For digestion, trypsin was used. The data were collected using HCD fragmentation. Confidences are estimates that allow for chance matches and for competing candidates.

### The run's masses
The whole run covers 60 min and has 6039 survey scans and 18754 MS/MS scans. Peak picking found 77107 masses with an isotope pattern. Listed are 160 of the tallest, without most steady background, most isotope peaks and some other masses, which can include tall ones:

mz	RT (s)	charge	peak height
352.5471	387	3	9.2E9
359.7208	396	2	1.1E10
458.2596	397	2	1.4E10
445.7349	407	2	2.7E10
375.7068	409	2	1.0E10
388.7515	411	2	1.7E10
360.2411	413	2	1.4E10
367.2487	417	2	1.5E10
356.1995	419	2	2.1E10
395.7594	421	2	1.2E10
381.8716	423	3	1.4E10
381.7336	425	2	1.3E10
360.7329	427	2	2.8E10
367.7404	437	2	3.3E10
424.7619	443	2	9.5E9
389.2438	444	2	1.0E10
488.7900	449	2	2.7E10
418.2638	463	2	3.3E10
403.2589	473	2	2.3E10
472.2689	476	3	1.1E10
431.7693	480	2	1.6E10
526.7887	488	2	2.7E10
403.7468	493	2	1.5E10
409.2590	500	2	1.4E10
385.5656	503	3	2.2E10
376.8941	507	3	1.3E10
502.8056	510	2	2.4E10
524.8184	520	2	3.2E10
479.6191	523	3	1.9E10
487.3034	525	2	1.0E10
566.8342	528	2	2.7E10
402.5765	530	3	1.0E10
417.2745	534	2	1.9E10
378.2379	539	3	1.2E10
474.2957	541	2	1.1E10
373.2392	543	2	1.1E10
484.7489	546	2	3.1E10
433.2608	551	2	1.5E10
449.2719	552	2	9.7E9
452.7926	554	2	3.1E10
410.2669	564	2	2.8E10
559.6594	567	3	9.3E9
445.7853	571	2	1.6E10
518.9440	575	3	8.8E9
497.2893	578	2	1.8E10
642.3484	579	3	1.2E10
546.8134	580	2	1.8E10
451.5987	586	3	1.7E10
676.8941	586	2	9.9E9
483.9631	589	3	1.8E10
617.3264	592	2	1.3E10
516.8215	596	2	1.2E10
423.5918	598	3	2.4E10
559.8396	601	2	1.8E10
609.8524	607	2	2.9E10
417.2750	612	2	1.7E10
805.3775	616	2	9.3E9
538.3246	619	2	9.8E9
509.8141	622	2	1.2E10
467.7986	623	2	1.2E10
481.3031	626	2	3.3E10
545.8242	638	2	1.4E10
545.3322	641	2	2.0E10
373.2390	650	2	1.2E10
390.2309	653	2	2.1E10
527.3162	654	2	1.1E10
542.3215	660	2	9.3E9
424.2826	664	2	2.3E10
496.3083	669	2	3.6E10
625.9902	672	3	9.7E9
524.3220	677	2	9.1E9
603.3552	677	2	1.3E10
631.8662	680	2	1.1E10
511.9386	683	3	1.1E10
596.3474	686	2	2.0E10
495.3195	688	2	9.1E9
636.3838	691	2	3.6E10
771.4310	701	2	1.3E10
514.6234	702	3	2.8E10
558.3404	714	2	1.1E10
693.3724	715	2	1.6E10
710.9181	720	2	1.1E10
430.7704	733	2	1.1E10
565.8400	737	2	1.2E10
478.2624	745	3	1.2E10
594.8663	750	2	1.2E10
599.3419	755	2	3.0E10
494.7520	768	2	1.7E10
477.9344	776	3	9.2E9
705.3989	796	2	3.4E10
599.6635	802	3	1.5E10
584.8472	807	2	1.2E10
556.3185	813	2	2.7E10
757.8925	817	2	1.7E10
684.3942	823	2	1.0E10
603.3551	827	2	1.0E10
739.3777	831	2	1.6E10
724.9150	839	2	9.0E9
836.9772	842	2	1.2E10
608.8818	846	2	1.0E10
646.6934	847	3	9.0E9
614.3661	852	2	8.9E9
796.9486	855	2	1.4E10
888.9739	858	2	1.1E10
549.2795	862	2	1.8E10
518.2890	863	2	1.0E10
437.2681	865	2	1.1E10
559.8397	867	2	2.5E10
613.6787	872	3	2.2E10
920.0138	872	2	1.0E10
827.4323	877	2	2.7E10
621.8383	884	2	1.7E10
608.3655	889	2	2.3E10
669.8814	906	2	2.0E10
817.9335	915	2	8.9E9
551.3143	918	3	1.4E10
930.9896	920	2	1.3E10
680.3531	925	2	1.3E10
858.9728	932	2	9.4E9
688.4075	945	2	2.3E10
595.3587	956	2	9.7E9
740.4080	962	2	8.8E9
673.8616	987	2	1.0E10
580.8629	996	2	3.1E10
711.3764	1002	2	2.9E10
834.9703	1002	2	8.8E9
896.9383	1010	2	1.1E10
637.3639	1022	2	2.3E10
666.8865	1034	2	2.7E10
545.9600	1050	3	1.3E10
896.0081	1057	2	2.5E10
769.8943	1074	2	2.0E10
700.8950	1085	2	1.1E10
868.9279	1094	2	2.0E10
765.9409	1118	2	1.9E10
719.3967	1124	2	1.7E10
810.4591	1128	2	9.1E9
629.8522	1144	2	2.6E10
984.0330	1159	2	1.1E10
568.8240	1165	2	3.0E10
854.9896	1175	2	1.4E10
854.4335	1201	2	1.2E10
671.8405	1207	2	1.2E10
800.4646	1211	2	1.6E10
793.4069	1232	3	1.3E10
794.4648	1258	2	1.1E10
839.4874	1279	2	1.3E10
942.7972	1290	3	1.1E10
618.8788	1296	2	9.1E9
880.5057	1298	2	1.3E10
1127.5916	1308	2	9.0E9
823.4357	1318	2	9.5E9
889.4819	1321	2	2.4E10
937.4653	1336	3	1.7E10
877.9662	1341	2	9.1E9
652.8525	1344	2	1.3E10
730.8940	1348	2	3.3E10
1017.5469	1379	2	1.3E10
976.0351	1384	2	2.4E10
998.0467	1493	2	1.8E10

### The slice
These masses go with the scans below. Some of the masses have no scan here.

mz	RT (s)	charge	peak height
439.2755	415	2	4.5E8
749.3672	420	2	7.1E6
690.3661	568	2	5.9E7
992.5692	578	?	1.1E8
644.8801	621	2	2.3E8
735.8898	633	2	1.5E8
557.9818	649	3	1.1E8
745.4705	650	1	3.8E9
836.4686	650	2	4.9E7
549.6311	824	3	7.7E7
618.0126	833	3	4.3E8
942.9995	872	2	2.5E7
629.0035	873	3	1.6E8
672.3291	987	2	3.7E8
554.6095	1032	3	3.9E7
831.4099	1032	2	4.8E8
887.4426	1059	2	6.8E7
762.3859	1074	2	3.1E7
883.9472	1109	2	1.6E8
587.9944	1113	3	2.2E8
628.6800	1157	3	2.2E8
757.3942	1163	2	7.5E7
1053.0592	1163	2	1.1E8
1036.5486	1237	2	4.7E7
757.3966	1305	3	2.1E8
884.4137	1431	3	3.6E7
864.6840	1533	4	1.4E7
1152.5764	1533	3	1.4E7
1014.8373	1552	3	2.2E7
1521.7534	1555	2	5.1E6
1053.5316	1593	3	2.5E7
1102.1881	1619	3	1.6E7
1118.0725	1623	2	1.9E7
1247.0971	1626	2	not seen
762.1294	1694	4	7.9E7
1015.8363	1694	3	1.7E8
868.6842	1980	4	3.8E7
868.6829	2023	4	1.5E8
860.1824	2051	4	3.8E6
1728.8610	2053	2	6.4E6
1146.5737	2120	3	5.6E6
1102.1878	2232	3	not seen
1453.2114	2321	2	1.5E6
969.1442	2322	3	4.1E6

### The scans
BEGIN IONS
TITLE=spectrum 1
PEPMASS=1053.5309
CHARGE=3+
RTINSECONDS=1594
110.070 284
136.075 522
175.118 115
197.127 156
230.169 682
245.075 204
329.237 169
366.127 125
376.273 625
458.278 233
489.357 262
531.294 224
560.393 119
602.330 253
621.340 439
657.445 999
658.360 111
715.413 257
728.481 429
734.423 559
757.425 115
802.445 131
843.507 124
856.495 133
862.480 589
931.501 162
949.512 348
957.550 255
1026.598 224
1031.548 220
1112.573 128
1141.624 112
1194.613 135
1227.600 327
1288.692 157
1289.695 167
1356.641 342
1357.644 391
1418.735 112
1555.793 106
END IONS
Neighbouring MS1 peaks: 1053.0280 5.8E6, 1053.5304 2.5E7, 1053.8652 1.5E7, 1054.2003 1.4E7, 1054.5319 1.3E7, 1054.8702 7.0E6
Proposed peptide: [TMT6plex]-VEYLQSYDEITAMTGDGVNDAPALK[TMT6plex]
Match confidence: firm
Labelled peaks:
  136.075 Imm-Y
  230.169 whole tag
  245.075 internal DE
  329.237 b1
  366.127 internal SYD
  376.273 y1
  458.278 b2
  489.357 y2
  560.393 y3
  621.340 b3
  657.445 y4
  728.481 y5
  734.423 b4
  843.507 y6
  862.480 b5
  931.501 b6-H2O
  949.512 b6
  957.550 y7
  1112.573 b7
  1227.600 b8
  1356.641 b9
  1357.644 b9 iso1

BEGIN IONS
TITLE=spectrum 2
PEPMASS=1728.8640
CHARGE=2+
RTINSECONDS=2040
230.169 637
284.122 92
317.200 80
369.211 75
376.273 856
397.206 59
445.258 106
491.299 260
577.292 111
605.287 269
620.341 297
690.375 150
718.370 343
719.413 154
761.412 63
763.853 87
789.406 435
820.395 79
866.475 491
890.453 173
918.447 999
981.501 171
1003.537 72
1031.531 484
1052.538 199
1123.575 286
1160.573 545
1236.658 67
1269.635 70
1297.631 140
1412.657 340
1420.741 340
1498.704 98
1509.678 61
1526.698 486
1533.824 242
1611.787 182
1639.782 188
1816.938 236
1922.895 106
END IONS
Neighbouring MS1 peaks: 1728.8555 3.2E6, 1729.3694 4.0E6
Proposed peptide: [TMT6plex]-SQC[Carbamidomethyl]LAEIEHDNIPADLPSIAADFVEDK[TMT6plex] selected as M+1
Match confidence: firm
Labelled peaks:
  230.169 whole tag
  284.122 internal PAD
  317.200 b1
  369.211 internal PSIA
  376.273 y1
  397.206 internal IPAD
  445.258 b2
  491.299 y2
  577.292 a3
  605.287 b3
  620.341 y3
  690.375 a4
  718.370 b4
  719.413 y4
  761.412 a5
  789.406 b5
  866.475 y5
  890.453 a6
  918.447 b6
  981.501 y6
  1003.537 a7
  1031.531 b7
  1052.538 y7
  1123.575 y8
  1160.573 b8
  1236.658 y9
  1269.635 y21++
  1297.631 b9
  1412.657 b10
  1420.741 y11
  1498.704 a11
  1509.678 b11-NH3
  1526.698 b11
  1533.824 y12
  1611.787 a12
  1639.782 b12
  1816.938 y15
  1922.895 b15

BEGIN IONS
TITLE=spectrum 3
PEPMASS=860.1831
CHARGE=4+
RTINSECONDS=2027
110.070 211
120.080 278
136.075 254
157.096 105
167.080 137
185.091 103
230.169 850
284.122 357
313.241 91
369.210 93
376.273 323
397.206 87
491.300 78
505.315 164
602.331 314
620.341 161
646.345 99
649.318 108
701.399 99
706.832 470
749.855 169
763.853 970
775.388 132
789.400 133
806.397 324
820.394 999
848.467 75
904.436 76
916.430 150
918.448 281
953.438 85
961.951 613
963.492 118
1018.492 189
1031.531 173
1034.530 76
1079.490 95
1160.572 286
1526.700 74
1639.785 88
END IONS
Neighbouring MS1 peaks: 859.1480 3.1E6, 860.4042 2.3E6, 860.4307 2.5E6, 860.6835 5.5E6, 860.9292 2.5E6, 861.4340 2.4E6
Proposed peptide: [TMT6plex]-SQC[Carbamidomethyl]LAEIEHDNIPADLPSIAADFVE[Dehydrated]DK[TMT6plex]
Match confidence: fair
Labelled peaks:
  110.070 Imm-H
  120.080 Imm-F
  157.096 internal PS-CO
  167.080 internal PS-H2O
  185.091 internal PS
  230.169 whole tag
  284.122 internal PAD
  369.210 internal PSIA
  376.273 y1
  397.206 internal IPAD
  491.300 y2
  602.331 y3
  649.318 b9++
  701.399 y4
  706.832 b10++
  763.853 b11++
  789.400 b5
  820.394 b12++
  848.467 y5
  904.436 b14++
  918.448 b6
  953.438 b15-NH3++
  961.951 b15++
  963.492 y6
  1018.492 b16++
  1031.531 b7
  1034.530 y7
  1160.572 b8
  1526.700 b11
  1639.785 b12

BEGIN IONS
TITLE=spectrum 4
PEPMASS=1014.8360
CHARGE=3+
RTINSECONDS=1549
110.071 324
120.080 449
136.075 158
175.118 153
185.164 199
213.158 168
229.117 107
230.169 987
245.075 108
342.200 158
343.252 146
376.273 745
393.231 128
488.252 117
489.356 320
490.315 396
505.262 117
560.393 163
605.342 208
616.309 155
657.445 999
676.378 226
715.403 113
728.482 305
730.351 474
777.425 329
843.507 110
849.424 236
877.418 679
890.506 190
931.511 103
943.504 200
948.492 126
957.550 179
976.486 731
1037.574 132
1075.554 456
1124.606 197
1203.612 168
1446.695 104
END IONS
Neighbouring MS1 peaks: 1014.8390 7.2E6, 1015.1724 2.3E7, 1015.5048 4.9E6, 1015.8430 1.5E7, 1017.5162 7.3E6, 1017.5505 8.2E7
Proposed peptide: [TMT6plex]-EEQNFVVQNEINNMSFLTADNK[TMT6plex]
Match confidence: firm
Labelled peaks:
  120.080 Imm-F
  230.169 whole tag
  376.273 y1
  488.252 b2
  490.315 y2
  605.342 y3
  616.309 b3
  676.378 y4
  730.351 b4
  777.425 y5
  849.424 a5
  877.418 b5
  890.506 y6
  948.492 a6
  976.486 b6
  1037.574 y7
  1075.554 b7
  1124.606 y8
  1203.612 b8
  1446.695 b10

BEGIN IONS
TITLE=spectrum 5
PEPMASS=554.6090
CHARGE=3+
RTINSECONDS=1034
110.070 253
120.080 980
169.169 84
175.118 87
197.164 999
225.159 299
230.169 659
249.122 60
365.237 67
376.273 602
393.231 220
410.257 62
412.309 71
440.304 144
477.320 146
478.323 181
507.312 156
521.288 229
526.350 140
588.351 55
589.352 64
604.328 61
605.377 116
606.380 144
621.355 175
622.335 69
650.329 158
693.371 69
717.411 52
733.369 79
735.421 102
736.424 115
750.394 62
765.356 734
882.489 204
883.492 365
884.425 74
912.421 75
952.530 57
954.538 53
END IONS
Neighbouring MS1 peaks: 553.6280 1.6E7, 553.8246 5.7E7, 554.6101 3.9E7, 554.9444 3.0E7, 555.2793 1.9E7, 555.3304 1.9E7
Proposed peptide: [TMT6plex]-YQEDFENMK[TMT6plex]
Match confidence: firm
Labelled peaks:
  120.080 Imm-F
  230.169 whole tag
  365.237 a1
  376.273 y1
  393.231 b1
  507.312 y2
  521.288 b2
  604.328 y3-NH3
  621.355 y3
  622.335 a3
  650.329 b3
  733.369 y4-NH3
  750.394 y4
  765.356 b4
  884.425 a5
  912.421 b5

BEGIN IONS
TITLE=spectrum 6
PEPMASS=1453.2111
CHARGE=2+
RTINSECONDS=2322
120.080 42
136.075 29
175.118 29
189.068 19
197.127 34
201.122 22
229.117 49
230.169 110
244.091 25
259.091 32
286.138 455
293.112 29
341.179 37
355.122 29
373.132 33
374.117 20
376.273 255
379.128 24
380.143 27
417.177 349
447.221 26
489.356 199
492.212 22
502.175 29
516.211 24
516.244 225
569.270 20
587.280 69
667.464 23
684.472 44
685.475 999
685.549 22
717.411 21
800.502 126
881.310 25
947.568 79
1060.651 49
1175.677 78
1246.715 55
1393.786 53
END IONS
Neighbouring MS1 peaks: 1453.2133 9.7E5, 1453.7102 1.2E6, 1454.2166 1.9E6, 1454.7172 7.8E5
Proposed peptide: [TMT6plex]-GM[Oxidation]VAGDEESYEVFADLFDPVIK[TMT6plex]
Match confidence: good
Labelled peaks:
  120.080 Imm-F
  136.075 Imm-Y
  197.127 internal PV
  201.122 internal EV-CO
  229.117 internal EV
  230.169 whole tag
  244.091 internal AGD
  259.091 internal EE
  293.112 internal YE
  373.132 internal AGDE
  374.117 internal DEE
  376.273 y1
  380.143 internal ESY
  447.221 internal EVFA
  489.356 y2
  667.464 y4-H2O
  685.475 y4
  800.502 y5
  947.568 y6
  1060.651 y7
  1175.677 y8
  1246.715 y9
  1393.786 y10

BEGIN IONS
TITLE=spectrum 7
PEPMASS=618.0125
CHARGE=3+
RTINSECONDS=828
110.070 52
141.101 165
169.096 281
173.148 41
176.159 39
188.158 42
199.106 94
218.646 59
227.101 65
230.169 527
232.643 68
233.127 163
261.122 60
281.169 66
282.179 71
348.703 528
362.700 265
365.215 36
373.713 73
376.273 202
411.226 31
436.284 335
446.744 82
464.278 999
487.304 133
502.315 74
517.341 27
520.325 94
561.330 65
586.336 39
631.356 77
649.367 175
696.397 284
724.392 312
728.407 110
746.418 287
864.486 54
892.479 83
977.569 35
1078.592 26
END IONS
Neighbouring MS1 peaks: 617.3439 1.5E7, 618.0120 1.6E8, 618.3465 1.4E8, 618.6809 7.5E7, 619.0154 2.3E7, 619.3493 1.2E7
Proposed peptide: no reliable match

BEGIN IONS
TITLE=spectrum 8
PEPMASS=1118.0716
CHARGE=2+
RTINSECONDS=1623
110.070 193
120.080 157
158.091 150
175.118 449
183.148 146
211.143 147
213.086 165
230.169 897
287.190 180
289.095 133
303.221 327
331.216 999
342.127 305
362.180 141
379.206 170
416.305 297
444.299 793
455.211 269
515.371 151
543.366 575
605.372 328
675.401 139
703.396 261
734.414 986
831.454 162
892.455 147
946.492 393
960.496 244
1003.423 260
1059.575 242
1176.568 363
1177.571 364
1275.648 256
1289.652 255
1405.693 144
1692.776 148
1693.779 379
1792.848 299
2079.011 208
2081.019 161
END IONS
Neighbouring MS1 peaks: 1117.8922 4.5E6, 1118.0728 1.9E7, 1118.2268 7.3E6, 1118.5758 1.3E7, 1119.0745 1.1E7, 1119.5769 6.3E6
Proposed peptide: [TMT6plex]-TIVC[Carbamidomethyl]QESELPDELLFGR
Match confidence: firm
Labelled peaks:
  120.080 Imm-F
  158.091 y1-NH3
  175.118 y1
  183.148 internal LP-CO
  211.143 internal LP
  213.086 internal PD
  230.169 whole tag
  289.095 internal C[Carbamidomethyl]Q
  303.221 a1
  331.216 b1
  342.127 internal PDE
  362.180 y3-NH3
  379.206 y3
  416.305 a2
  444.299 b2
  455.211 internal ELPD
  515.371 a3
  543.366 b3
  605.372 y5
  675.401 a4
  703.396 b4
  734.414 y6
  831.454 b5
  946.492 y8
  960.496 b6
  1059.575 y9
  1176.568 b8
  1177.571 b8 iso1
  1275.648 y11
  1289.652 b9
  1692.776 y14

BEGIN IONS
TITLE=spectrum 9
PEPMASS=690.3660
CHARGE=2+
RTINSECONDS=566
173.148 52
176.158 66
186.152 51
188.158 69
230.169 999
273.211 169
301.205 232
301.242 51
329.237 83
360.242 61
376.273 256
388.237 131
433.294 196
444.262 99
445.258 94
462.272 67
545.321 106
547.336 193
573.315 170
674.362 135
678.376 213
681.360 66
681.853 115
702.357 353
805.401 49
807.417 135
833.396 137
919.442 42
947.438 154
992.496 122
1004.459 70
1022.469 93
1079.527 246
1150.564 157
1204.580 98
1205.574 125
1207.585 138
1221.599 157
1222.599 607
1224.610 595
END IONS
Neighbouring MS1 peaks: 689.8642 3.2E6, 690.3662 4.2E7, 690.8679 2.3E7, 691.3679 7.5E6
Proposed peptide: [TMT6plex]-ASGQEMNGK[TMT6plex]
Match confidence: firm
Labelled peaks:
  230.169 whole tag
  273.211 a1
  301.205 b1
  360.242 a2
  376.273 y1
  388.237 b2
  433.294 y2
  445.258 b3
  545.321 a4
  547.336 y3
  573.315 b4
  674.362 a5
  678.376 y4
  681.360 p-H2O++
  681.853 p-NH3++
  702.357 b5
  805.401 a6
  807.417 y5
  833.396 b6
  919.442 a7
  947.438 b7
  992.496 y7
  1004.459 b8
  1079.527 y8

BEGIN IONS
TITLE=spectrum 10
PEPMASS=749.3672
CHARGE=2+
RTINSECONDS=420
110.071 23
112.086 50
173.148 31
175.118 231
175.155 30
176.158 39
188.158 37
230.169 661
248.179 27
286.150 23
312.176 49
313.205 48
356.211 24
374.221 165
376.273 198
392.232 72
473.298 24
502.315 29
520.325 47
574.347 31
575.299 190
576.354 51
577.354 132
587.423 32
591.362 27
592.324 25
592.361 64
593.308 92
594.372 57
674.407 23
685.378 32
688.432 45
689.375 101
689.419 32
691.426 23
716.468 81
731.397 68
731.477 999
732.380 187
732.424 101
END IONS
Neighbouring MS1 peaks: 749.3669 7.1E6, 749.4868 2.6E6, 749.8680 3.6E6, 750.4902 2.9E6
Proposed peptide: unknown

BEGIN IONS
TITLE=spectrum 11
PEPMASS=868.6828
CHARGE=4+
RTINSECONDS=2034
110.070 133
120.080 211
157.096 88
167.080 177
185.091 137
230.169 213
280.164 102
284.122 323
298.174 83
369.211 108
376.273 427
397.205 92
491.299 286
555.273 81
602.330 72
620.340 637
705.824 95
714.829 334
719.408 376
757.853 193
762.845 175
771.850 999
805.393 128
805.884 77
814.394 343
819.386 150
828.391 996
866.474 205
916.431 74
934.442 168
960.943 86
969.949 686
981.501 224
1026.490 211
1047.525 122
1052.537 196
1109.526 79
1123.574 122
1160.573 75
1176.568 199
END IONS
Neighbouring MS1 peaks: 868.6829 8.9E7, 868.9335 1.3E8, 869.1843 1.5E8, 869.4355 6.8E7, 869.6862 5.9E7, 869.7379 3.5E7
Proposed peptide: none found

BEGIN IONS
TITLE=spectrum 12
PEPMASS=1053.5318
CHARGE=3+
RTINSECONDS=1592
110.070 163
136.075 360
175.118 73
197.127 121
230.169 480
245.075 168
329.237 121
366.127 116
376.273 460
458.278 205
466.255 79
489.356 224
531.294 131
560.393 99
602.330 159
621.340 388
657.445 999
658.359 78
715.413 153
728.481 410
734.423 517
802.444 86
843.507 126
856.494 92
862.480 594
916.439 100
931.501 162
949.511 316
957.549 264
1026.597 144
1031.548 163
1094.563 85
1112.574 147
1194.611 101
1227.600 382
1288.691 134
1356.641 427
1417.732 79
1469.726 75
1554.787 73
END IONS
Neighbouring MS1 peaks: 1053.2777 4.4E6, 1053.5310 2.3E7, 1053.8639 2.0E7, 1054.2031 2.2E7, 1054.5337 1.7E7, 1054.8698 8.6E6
Same precursor as scan 1 and at about the same time. Shared peaks include scan 1's b9, y1, y2, y3, y4, y5, y6 and y7.
Proposed peptide: [TMT6plex]-VEYLQSYDEITAMTGDGVNDAPALK[TMT6plex]
Match confidence: firm
Labelled peaks:
  136.075 Imm-Y
  230.169 whole tag
  245.075 internal DE
  329.237 b1
  366.127 internal SYD
  376.273 y1
  458.278 b2
  489.356 y2
  560.393 y3
  621.340 b3
  657.445 y4
  728.481 y5
  734.423 b4
  843.507 y6
  862.480 b5
  931.501 b6-H2O
  949.511 b6
  957.549 y7
  1094.563 b7-H2O
  1112.574 b7
  1227.600 b8
  1356.641 b9
  1469.726 b10

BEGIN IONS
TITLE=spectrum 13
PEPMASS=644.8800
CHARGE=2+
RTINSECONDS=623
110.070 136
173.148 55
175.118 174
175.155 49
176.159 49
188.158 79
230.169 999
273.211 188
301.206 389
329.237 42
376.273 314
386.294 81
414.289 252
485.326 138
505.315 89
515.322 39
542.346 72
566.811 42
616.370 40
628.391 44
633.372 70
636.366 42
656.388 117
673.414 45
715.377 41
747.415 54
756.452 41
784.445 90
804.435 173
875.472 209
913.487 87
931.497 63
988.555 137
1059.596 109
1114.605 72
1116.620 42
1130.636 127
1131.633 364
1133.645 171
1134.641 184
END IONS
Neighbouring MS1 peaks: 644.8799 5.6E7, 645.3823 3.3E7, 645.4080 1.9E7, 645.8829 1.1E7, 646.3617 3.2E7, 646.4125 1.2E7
Proposed peptide: [TMT6plex]-ALAGNQEK[TMT6plex]
Match confidence: firm
Labelled peaks:
  230.169 whole tag
  273.211 a1
  301.206 b1
  376.273 y1
  386.294 a2
  414.289 b2
  485.326 b3
  505.315 y2
  542.346 b4
  628.391 a5
  633.372 y3
  636.366 p-NH3++
  656.388 b5
  747.415 y4
  756.452 a6
  784.445 b6
  804.435 y5
  875.472 y6
  913.487 b7
  988.555 y7

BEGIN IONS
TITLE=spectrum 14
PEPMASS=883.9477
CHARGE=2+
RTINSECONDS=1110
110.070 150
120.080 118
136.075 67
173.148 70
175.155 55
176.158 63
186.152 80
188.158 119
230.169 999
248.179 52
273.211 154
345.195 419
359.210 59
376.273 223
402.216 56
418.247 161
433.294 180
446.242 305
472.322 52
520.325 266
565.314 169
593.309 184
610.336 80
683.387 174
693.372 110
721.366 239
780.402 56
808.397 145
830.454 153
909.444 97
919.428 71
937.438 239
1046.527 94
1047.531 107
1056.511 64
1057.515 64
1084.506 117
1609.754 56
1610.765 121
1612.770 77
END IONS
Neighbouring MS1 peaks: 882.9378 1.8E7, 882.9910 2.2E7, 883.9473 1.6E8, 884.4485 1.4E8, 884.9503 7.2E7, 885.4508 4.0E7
Proposed peptide: [TMT6plex]-DTFQSEFYSGK[TMT6plex]
Match confidence: firm
Labelled peaks:
  120.080 Imm-F
  136.075 Imm-Y
  230.169 whole tag
  345.195 b1
  376.273 y1
  418.247 a2
  433.294 y2
  446.242 b2
  520.325 y3
  565.314 a3
  593.309 b3
  683.387 y4
  693.372 a4
  721.366 b4
  780.402 a5
  808.397 b5
  830.454 y5
  909.444 a6
  919.428 b6-H2O
  937.438 b6
  1046.527 y7
  1047.531 y7 iso1
  1056.511 a7
  1057.515 a7 iso1
  1084.506 b7

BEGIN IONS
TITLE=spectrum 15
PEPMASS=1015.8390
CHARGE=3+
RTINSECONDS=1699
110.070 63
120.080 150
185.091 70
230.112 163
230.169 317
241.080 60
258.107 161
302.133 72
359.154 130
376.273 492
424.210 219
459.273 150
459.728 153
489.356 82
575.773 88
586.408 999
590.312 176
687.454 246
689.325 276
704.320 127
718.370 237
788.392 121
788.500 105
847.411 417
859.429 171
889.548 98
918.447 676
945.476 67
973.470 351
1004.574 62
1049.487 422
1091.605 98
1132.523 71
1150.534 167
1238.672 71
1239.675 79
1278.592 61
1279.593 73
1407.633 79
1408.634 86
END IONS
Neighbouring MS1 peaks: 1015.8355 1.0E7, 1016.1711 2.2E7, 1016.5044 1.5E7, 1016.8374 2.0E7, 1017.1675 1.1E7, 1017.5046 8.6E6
Proposed peptide: [TMT6plex]-TQMQEAMTQEVSDVFSDTTTPIK[TMT6plex]
Match confidence: firm
Labelled peaks:
  120.080 Imm-F
  230.112 internal TQ
  230.169 whole tag
  258.107 internal QE
  302.133 internal VSD
  359.154 internal TQE
  376.273 y1
  459.273 b2
  489.356 y2
  586.408 y3
  590.312 b3
  687.454 y4
  718.370 b4
  788.500 y5
  847.411 b5
  889.548 y6
  918.447 b6
  1004.574 y7
  1049.487 b7
  1091.605 y8
  1132.523 b8-H2O
  1150.534 b8
  1238.672 y9
  1239.675 y9 iso1
  1278.592 b9
  1279.593 b9 iso1
  1407.633 b10
  1408.634 b10 iso1

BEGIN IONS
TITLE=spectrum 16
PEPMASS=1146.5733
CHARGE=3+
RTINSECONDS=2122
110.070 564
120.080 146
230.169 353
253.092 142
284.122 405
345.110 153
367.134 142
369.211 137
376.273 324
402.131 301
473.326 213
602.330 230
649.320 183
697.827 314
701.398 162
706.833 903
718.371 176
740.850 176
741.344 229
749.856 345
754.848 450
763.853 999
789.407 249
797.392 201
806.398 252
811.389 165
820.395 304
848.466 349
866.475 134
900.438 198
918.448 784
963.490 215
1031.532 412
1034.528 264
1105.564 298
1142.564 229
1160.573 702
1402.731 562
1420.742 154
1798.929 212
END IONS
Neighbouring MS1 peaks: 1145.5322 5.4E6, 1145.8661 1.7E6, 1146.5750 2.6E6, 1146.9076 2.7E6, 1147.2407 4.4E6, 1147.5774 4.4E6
Proposed peptide: unidentified

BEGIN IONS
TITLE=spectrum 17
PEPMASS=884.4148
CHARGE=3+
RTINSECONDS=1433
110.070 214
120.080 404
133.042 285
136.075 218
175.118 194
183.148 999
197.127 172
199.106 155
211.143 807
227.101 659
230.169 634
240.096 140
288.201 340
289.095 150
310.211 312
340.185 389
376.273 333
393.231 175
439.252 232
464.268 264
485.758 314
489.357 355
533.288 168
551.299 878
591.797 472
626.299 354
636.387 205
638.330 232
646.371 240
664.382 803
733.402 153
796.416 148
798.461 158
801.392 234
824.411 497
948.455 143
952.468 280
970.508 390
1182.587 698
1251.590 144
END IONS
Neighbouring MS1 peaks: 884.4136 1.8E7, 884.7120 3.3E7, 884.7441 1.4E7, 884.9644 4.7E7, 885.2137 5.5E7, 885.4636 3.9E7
Proposed peptide: [TMT6plex]-GSYTYFAPSNEAWDNLDSDIR selected as M+1
Match confidence: tentative
Also possible: [TMT6plex]-MEAARC[Carbamidomethyl]APGPRGDSAFDDETLR (speculative)
More than one peptide fits the precursor and some of the fragments.
Labelled peaks for the leading candidate:
  120.080 Imm-F
  136.075 Imm-Y
  175.118 y1
  230.169 whole tag
  288.201 y2
  638.330 b4
  801.392 b5
  948.455 b6

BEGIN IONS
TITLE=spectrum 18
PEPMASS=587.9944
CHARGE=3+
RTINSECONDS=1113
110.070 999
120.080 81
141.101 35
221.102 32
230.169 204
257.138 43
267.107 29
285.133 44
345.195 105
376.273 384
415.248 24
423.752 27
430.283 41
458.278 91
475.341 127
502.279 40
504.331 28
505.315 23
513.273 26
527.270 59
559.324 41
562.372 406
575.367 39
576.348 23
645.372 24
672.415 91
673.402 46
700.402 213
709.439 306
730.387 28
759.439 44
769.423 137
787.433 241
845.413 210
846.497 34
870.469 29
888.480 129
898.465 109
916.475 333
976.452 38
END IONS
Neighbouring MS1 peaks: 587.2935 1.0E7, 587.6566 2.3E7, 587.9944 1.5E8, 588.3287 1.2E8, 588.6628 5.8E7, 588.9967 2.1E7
Proposed peptide: [TMT6plex]-DIELSEHFSVK[TMT6plex]
Match confidence: firm
Labelled peaks:
  110.070 Imm-H
  120.080 Imm-F
  230.169 whole tag
  257.138 internal HF-CO
  267.107 internal EH
  285.133 internal HF
  345.195 b1
  376.273 y1
  423.752 y5++
  430.283 a2
  458.278 b2
  475.341 y2
  527.270 b7++
  559.324 a3
  562.372 y3
  700.402 b4
  709.439 y4
  759.439 a5
  769.423 b5-H2O
  787.433 b5
  846.497 y5
  888.480 a6
  898.465 b6-H2O
  916.475 b6

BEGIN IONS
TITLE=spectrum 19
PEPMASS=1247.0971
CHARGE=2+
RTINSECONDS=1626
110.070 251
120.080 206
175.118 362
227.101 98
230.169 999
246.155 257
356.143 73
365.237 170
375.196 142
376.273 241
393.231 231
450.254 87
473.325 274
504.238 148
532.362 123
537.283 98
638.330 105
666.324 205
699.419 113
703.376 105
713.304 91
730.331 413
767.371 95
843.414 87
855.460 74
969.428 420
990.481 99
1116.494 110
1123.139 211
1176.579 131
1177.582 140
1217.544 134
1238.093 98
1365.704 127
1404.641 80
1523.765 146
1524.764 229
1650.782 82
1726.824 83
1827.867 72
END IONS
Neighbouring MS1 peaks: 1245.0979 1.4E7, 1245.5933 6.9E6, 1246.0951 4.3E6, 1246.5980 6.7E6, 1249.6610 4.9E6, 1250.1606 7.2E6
Proposed peptide: [TMT6plex]-YGSETSDFTVSVFIPEEEAR selected as M+1
Match confidence: firm
Labelled peaks:
  120.080 Imm-F
  175.118 y1
  227.101 internal PE
  230.169 whole tag
  246.155 y2
  356.143 internal PEE
  365.237 a1
  375.196 y3
  393.231 b1
  450.254 b2
  504.238 y4
  537.283 b3
  638.330 y11++
  666.324 b4
  713.304 y6-NH3
  730.331 y6
  767.371 b5
  843.414 y7
  969.428 b7
  990.481 y8
  1116.494 b8
  1176.579 y10
  1177.582 y10 iso1
  1217.544 b9
  1238.093 p-NH3++
  1523.765 y13
  1524.764 y13 iso1

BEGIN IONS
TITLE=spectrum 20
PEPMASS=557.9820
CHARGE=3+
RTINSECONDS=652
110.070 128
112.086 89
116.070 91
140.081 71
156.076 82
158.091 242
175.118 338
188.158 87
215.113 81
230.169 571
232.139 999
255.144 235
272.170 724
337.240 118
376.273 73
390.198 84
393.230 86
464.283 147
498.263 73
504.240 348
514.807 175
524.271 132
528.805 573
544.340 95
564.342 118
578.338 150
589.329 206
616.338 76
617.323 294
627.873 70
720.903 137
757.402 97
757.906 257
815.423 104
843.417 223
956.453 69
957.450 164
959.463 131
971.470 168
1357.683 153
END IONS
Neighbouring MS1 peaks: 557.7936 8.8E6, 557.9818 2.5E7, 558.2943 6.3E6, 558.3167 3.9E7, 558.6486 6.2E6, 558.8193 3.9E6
Proposed peptide: [TMT6plex]-GGK[TMT6plex]PEEVVADGR
Match confidence: firm
Labelled peaks:
  112.086 Imm-R-NH3
  158.091 y1-NH3
  175.118 y1
  215.113 y2-NH3
  230.169 whole tag
  232.139 y2
  464.283 b5++
  528.805 b6++
  578.338 b7++
  616.338 y6
  627.873 b8++
  720.903 b10++
  971.470 y9

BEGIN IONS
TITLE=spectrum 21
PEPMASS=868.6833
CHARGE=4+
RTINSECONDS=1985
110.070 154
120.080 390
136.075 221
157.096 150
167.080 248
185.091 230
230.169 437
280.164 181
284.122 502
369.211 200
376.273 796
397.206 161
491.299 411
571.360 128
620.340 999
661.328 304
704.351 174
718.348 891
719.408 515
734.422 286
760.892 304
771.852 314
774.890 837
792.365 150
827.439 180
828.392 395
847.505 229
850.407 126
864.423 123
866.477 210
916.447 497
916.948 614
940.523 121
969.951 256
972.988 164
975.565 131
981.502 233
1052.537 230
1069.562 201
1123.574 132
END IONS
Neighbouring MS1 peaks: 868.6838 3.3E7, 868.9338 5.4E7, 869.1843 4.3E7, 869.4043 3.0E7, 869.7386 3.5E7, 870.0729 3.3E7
Proposed peptide: [TMT6plex]-SQC[Carbamidomethyl]LAEIEH[Oxidation]DNIPADLPSIAADFVEDK[TMT6plex]
Match confidence: speculative
Labelled peaks:
  110.070 Imm-H
  120.080 Imm-F
  157.096 internal PS-CO
  167.080 internal PS-H2O
  185.091 internal PS
  230.169 whole tag
  284.122 internal PAD
  369.211 internal PSIA
  376.273 y1
  397.206 internal IPAD
  491.299 y2
  620.340 y3
  719.408 y4
  771.852 b11++
  828.392 b12++
  864.423 p-NH3++++
  866.477 y5
  969.951 b15++
  981.502 y6
  1052.537 y7
  1123.574 y8

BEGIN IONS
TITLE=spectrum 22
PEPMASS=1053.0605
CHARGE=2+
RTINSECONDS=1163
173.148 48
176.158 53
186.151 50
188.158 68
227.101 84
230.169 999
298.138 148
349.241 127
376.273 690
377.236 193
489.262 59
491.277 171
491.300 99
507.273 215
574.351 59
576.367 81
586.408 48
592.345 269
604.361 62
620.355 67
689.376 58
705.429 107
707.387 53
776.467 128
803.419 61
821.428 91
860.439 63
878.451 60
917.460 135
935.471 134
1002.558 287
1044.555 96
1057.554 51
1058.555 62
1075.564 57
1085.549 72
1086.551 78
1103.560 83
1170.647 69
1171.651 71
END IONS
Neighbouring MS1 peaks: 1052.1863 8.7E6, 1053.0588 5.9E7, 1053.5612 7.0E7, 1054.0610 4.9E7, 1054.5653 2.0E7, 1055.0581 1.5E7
Proposed peptide: not identified

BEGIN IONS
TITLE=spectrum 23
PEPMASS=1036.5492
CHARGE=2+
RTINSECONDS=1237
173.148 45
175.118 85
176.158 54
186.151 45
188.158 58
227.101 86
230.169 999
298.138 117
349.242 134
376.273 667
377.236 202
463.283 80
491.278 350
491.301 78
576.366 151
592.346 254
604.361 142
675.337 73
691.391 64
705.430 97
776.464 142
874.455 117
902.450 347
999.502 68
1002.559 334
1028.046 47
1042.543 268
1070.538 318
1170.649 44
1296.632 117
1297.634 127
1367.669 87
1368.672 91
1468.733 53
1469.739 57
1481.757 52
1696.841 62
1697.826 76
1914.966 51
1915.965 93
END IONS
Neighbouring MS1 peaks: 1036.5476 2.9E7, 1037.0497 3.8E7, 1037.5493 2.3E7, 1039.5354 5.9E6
Proposed peptide: [TMT6plex]-FNISN[Ammonia-loss]GGPAPEAITDK[TMT6plex]
Match confidence: fair
Labelled peaks:
  227.101 internal PE
  230.169 whole tag
  298.138 internal ISN[Ammonia-loss]
  349.242 a1
  376.273 y1
  377.236 b1
  463.283 a2
  491.278 b2
  491.301 y2
  576.366 a3
  592.346 y3
  604.361 b3
  691.391 b4
  705.430 y4
  776.464 y5
  874.455 a7
  902.450 b7
  999.502 b8
  1002.559 y7
  1042.543 a9
  1070.538 b9
  1170.649 y9
  1296.632 b11
  1297.634 b11 iso1
  1367.669 b12
  1368.672 b12 iso1
  1468.733 y13
  1469.739 y13 iso1

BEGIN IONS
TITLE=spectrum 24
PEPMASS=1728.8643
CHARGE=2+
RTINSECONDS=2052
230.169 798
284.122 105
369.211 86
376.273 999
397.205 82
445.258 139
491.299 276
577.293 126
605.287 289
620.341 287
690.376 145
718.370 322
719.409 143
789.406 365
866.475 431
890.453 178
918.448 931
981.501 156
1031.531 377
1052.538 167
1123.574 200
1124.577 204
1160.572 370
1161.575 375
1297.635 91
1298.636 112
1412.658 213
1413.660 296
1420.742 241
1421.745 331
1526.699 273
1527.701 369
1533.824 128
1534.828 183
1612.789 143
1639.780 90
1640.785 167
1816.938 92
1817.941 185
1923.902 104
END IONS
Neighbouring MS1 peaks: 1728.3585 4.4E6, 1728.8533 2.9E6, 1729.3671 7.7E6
Proposed peptide: [TMT6plex]-SQC[Carbamidomethyl]LAEIEHDNIPADLPSIAADFVEDK[TMT6plex] selected as M+1
Match confidence: firm
Labelled peaks:
  230.169 whole tag
  284.122 internal PAD
  369.211 internal PSIA
  376.273 y1
  397.205 internal IPAD
  445.258 b2
  491.299 y2
  577.293 a3
  605.287 b3
  620.341 y3
  690.376 a4
  718.370 b4
  719.409 y4
  789.406 b5
  866.475 y5
  890.453 a6
  918.448 b6
  981.501 y6
  1031.531 b7
  1052.538 y7
  1123.574 y8
  1124.577 y8 iso1
  1160.572 b8
  1161.575 b8 iso1
  1297.635 b9
  1298.636 b9 iso1
  1412.658 b10
  1413.660 b10 iso1
  1420.742 y11
  1421.745 y11 iso1
  1526.699 b11
  1527.701 b11 iso1
  1533.824 y12
  1534.828 y12 iso1
  1639.780 b12
  1640.785 b12 iso1
  1816.938 y15
  1817.941 y15 iso1

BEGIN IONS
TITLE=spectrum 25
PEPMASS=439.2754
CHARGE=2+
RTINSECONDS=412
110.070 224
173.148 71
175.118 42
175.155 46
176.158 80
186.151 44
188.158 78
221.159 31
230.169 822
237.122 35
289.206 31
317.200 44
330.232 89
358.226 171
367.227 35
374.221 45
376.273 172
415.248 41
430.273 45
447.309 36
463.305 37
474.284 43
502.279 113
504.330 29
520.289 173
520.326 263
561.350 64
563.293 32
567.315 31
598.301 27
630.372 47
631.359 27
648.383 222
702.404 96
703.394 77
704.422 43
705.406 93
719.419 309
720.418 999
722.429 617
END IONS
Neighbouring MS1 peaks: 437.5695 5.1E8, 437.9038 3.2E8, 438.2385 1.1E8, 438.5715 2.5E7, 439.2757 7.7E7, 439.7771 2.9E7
Proposed peptide: no peptide assigned

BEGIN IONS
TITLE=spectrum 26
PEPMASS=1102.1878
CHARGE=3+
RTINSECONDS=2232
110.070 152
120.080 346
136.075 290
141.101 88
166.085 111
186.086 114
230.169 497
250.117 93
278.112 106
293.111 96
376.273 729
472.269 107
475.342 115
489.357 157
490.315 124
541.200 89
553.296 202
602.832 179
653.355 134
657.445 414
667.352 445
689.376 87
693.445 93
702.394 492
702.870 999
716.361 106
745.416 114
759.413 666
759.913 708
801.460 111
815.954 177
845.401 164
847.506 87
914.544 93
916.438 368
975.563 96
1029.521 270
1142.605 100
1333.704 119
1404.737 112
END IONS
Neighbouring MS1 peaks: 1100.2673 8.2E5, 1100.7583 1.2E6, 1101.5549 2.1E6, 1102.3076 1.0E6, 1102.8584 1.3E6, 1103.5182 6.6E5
Proposed peptide: [TMT6plex]-MK[TMT6plex]EEEVEALLAGQEDSNGC[Carbamidomethyl]INYEAF
Match confidence: good
Labelled peaks:
  120.080 Imm-F
  136.075 Imm-Y
  166.085 y1
  230.169 whole tag
  553.296 b5++
  602.832 b6++
  667.352 b7++
  702.870 b8++
  759.413 b9++
  759.913 b9++ iso1
  815.954 b10++
  847.506 b3
  1333.704 b7
  1404.737 b8

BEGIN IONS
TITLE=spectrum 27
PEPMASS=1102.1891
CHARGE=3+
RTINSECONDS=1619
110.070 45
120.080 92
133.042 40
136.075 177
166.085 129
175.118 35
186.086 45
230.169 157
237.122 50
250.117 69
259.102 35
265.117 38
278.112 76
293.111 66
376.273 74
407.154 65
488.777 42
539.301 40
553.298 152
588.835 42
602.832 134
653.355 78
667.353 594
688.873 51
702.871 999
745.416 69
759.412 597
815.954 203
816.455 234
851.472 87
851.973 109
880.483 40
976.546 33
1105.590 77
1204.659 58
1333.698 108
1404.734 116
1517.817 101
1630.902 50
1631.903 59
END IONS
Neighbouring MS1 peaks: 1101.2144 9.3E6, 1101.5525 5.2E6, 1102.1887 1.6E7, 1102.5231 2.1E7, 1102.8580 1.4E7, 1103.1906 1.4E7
Same precursor as scan 26, but 10 min earlier. Shared peaks include that scan's b6++, b7, b7++, b8, b8++, b9++, b10++ and y1.
Proposed peptide: [TMT6plex]-MK[TMT6plex]EEEVEALLAGQEDSNGC[Carbamidomethyl]INYEAF
Match confidence: good
Labelled peaks:
  120.080 Imm-F
  133.042 Imm-C(cam)
  136.075 Imm-Y
  166.085 y1
  186.086 internal GQ
  230.169 whole tag
  237.122 y2
  250.117 internal NY-CO
  259.102 internal SNG
  265.117 internal YE-CO
  278.112 internal NY
  293.111 internal YE
  407.154 internal NYE
  488.777 b4++
  553.298 b5++
  602.832 b6++
  667.353 b7++
  702.871 b8++
  759.412 b9++
  815.954 b10++
  816.455 b10++ iso1
  851.472 b11++
  851.973 b11++ iso1
  976.546 b4
  1105.590 b5
  1204.659 b6
  1333.698 b7
  1404.734 b8
  1517.817 b9
  1630.902 b10
  1631.903 b10 iso1

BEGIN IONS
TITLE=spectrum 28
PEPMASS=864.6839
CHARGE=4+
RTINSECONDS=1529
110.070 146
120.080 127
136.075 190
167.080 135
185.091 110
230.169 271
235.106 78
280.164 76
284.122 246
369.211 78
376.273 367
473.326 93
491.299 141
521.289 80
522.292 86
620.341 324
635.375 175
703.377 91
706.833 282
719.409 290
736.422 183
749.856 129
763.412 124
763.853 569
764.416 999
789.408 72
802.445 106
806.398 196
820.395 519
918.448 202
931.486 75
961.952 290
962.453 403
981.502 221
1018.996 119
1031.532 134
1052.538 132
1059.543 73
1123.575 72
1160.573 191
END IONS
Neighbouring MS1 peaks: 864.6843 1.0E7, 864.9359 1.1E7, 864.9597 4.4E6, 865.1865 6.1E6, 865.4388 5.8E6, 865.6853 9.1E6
Proposed peptide: [TMT6plex]-SQC[Carbamidomethyl]LAEIEHDNIPADLPSIAADFVEDK[TMT6plex]
Match confidence: firm
Labelled peaks:
  110.070 Imm-H
  120.080 Imm-F
  167.080 internal PS-H2O
  185.091 internal PS
  230.169 whole tag
  284.122 internal PAD
  369.211 internal PSIA
  376.273 y1
  491.299 y2
  620.341 y3
  706.833 b10++
  719.409 y4
  763.853 b11++
  789.408 b5
  820.395 b12++
  918.448 b6
  961.952 b15++
  962.453 b15++ iso1
  981.502 y6
  1031.532 b7
  1052.538 y7
  1123.575 y8
  1160.573 b8

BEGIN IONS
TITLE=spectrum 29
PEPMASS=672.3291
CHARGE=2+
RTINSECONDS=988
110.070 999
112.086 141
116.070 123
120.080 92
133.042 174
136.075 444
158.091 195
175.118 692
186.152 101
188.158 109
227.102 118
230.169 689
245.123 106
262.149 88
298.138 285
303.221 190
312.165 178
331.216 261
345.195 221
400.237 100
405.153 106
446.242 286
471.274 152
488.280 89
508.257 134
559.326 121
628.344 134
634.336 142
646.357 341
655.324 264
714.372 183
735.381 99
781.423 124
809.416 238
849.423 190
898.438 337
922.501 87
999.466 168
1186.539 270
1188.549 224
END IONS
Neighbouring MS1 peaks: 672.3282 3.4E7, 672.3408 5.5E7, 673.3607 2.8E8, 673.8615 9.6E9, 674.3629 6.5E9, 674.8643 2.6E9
Proposed peptide: [TMT6plex]-DYFISC[Carbamidomethyl]PGR
Match confidence: firm
Labelled peaks:
  112.086 Imm-R-NH3
  120.080 Imm-F
  133.042 Imm-C(cam)
  136.075 Imm-Y
  158.091 y1-NH3
  175.118 y1
  230.169 whole tag
  312.165 y3-NH3
  345.195 b1
  508.257 b2
  655.324 b3
  999.466 y8

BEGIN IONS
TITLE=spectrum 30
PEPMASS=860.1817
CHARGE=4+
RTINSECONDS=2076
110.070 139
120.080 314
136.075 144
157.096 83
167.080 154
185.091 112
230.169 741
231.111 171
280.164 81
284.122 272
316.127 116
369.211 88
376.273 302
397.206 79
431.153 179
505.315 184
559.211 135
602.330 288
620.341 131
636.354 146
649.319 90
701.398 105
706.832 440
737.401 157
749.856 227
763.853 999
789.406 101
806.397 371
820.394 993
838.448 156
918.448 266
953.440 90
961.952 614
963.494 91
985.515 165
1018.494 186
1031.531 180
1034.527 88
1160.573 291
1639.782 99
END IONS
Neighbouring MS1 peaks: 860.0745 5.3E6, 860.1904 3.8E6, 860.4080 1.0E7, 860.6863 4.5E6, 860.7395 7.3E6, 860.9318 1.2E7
Proposed peptide: [TMT6plex]-SQC[Carbamidomethyl]LAEIEHDNIPADLPSIAADFVE[Dehydrated]DK[TMT6plex]
Match confidence: speculative
Also possible: [TMT6plex]-SQC[Carbamidomethyl]LAEIEHDNIPADLPSIAADFVED[Dehydrated]K[TMT6plex] (speculative); [TMT6plex]-SQC[Carbamidomethyl]LAEIEHDNIPADLPSIAAD[Dehydrated]FVEDK[TMT6plex] (speculative)
The doubt is over which residue is modified.
Labelled peaks for the leading candidate:
  110.070 Imm-H
  120.080 Imm-F
  157.096 internal PS-CO
  167.080 internal PS-H2O
  185.091 internal PS
  230.169 whole tag
  284.122 internal PAD
  369.211 internal PSIA
  376.273 y1
  397.206 internal IPAD
  602.330 y3
  649.319 b9++
  701.398 y4
  706.832 b10++
  763.853 b11++
  789.406 b5
  820.394 b12++
  918.448 b6
  953.440 b15-NH3++
  961.952 b15++
  963.494 y6
  1018.494 b16++
  1031.531 b7
  1034.527 y7
  1160.573 b8
  1639.782 b12

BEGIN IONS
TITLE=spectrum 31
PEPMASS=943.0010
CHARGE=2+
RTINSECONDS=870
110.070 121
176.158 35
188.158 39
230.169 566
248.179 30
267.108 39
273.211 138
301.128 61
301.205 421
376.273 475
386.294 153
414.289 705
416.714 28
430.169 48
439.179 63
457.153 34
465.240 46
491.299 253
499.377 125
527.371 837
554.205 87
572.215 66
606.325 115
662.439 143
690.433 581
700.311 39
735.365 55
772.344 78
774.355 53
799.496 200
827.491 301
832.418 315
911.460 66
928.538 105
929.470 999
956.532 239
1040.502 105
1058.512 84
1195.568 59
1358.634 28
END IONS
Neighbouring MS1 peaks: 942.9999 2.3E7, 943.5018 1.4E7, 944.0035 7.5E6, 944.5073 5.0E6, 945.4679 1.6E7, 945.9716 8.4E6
Proposed peptide: [TMT6plex]-ALLYHEPPEDDK[TMT6plex]
Match confidence: firm
Labelled peaks:
  110.070 Imm-H
  230.169 whole tag
  267.108 internal HE
  273.211 a1
  301.128 internal YH
  301.205 b1
  376.273 y1
  386.294 a2
  414.289 b2
  430.169 internal YHE
  439.179 internal PPED
  457.153 internal PEDD
  465.240 y6++
  491.299 y2
  499.377 a3
  527.371 b3
  554.205 internal PPEDD
  606.325 y3
  662.439 a4
  690.433 b4
  735.365 y4
  799.496 a5
  827.491 b5
  832.418 y5
  911.460 y6-H2O
  928.538 a6
  929.470 y6
  956.532 b6
  1040.502 y7-H2O
  1058.512 y7
  1195.568 y8
  1358.634 y9

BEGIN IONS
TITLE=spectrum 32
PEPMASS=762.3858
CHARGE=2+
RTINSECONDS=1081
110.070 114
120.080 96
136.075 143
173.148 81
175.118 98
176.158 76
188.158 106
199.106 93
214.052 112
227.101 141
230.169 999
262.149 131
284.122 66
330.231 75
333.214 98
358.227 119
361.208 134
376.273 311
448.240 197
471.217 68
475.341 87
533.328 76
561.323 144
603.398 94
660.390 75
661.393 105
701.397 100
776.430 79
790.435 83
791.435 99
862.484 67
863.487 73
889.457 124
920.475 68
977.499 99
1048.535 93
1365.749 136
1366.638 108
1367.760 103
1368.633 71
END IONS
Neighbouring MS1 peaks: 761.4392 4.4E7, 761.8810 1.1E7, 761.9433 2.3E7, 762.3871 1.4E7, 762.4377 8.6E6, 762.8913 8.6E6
Proposed peptide: [TMT6plex]-QLTEMGFPESR
Match confidence: firm
Labelled peaks:
  120.080 Imm-F
  175.118 y1
  230.169 whole tag
  262.149 y2
  330.231 a1
  358.227 b1
  471.217 y4-NH3
  701.397 b4
  889.457 b6

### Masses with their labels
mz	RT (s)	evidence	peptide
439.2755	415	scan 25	unknown
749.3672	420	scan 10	unknown
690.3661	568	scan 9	[TMT6plex]-ASGQEMNGK[TMT6plex]
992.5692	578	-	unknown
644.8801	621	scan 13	[TMT6plex]-ALAGNQEK[TMT6plex]
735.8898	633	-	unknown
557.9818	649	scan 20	[TMT6plex]-GGK[TMT6plex]PEEVVADGR
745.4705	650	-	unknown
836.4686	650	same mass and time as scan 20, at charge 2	[TMT6plex]-GGK[TMT6plex]PEEVVADGR
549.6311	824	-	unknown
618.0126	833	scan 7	unknown
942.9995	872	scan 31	[TMT6plex]-ALLYHEPPEDDK[TMT6plex]
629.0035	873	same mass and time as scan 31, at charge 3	[TMT6plex]-ALLYHEPPEDDK[TMT6plex]
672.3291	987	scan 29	[TMT6plex]-DYFISC[Carbamidomethyl]PGR
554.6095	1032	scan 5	[TMT6plex]-YQEDFENMK[TMT6plex]
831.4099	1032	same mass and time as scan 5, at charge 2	[TMT6plex]-YQEDFENMK[TMT6plex]
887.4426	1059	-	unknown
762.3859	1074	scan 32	[TMT6plex]-QLTEMGFPESR
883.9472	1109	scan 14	[TMT6plex]-DTFQSEFYSGK[TMT6plex]
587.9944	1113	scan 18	[TMT6plex]-DIELSEHFSVK[TMT6plex]
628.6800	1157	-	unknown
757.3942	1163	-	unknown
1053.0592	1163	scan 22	unknown
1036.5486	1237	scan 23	[TMT6plex]-FNISN[Ammonia-loss]GGPAPEAITDK[TMT6plex] (uncertain)
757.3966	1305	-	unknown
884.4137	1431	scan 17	[TMT6plex]-GSYTYFAPSNEAWDNLDSDIR selected as M+1 (only a guess)
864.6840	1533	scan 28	[TMT6plex]-SQC[Carbamidomethyl]LAEIEHDNIPADLPSIAADFVEDK[TMT6plex]
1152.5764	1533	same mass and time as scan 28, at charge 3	[TMT6plex]-SQC[Carbamidomethyl]LAEIEHDNIPADLPSIAADFVEDK[TMT6plex]
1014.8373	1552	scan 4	[TMT6plex]-EEQNFVVQNEINNMSFLTADNK[TMT6plex]
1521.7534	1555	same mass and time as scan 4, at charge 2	[TMT6plex]-EEQNFVVQNEINNMSFLTADNK[TMT6plex]
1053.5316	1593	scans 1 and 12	[TMT6plex]-VEYLQSYDEITAMTGDGVNDAPALK[TMT6plex]
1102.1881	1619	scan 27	[TMT6plex]-MK[TMT6plex]EEEVEALLAGQEDSNGC[Carbamidomethyl]INYEAF
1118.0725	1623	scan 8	[TMT6plex]-TIVC[Carbamidomethyl]QESELPDELLFGR
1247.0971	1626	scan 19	[TMT6plex]-YGSETSDFTVSVFIPEEEAR selected as M+1
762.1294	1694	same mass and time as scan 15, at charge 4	[TMT6plex]-TQMQEAMTQEVSDVFSDTTTPIK[TMT6plex]
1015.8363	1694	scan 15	[TMT6plex]-TQMQEAMTQEVSDVFSDTTTPIK[TMT6plex]
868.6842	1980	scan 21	[TMT6plex]-SQC[Carbamidomethyl]LAEIEH[Oxidation]DNIPADLPSIAADFVEDK[TMT6plex] (only a guess)
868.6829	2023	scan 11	unknown
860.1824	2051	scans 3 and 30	[TMT6plex]-SQC[Carbamidomethyl]LAEIEHDNIPADLPSIAADFVE[Dehydrated]DK[TMT6plex] (uncertain)
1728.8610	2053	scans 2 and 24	[TMT6plex]-SQC[Carbamidomethyl]LAEIEHDNIPADLPSIAADFVEDK[TMT6plex] selected as M+1
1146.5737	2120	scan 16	unknown
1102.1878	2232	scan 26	[TMT6plex]-MK[TMT6plex]EEEVEALLAGQEDSNGC[Carbamidomethyl]INYEAF
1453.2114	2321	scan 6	[TMT6plex]-GM[Oxidation]VAGDEESYEVFADLFDPVIK[TMT6plex]
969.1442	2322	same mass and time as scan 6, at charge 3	[TMT6plex]-GM[Oxidation]VAGDEESYEVFADLFDPVIK[TMT6plex]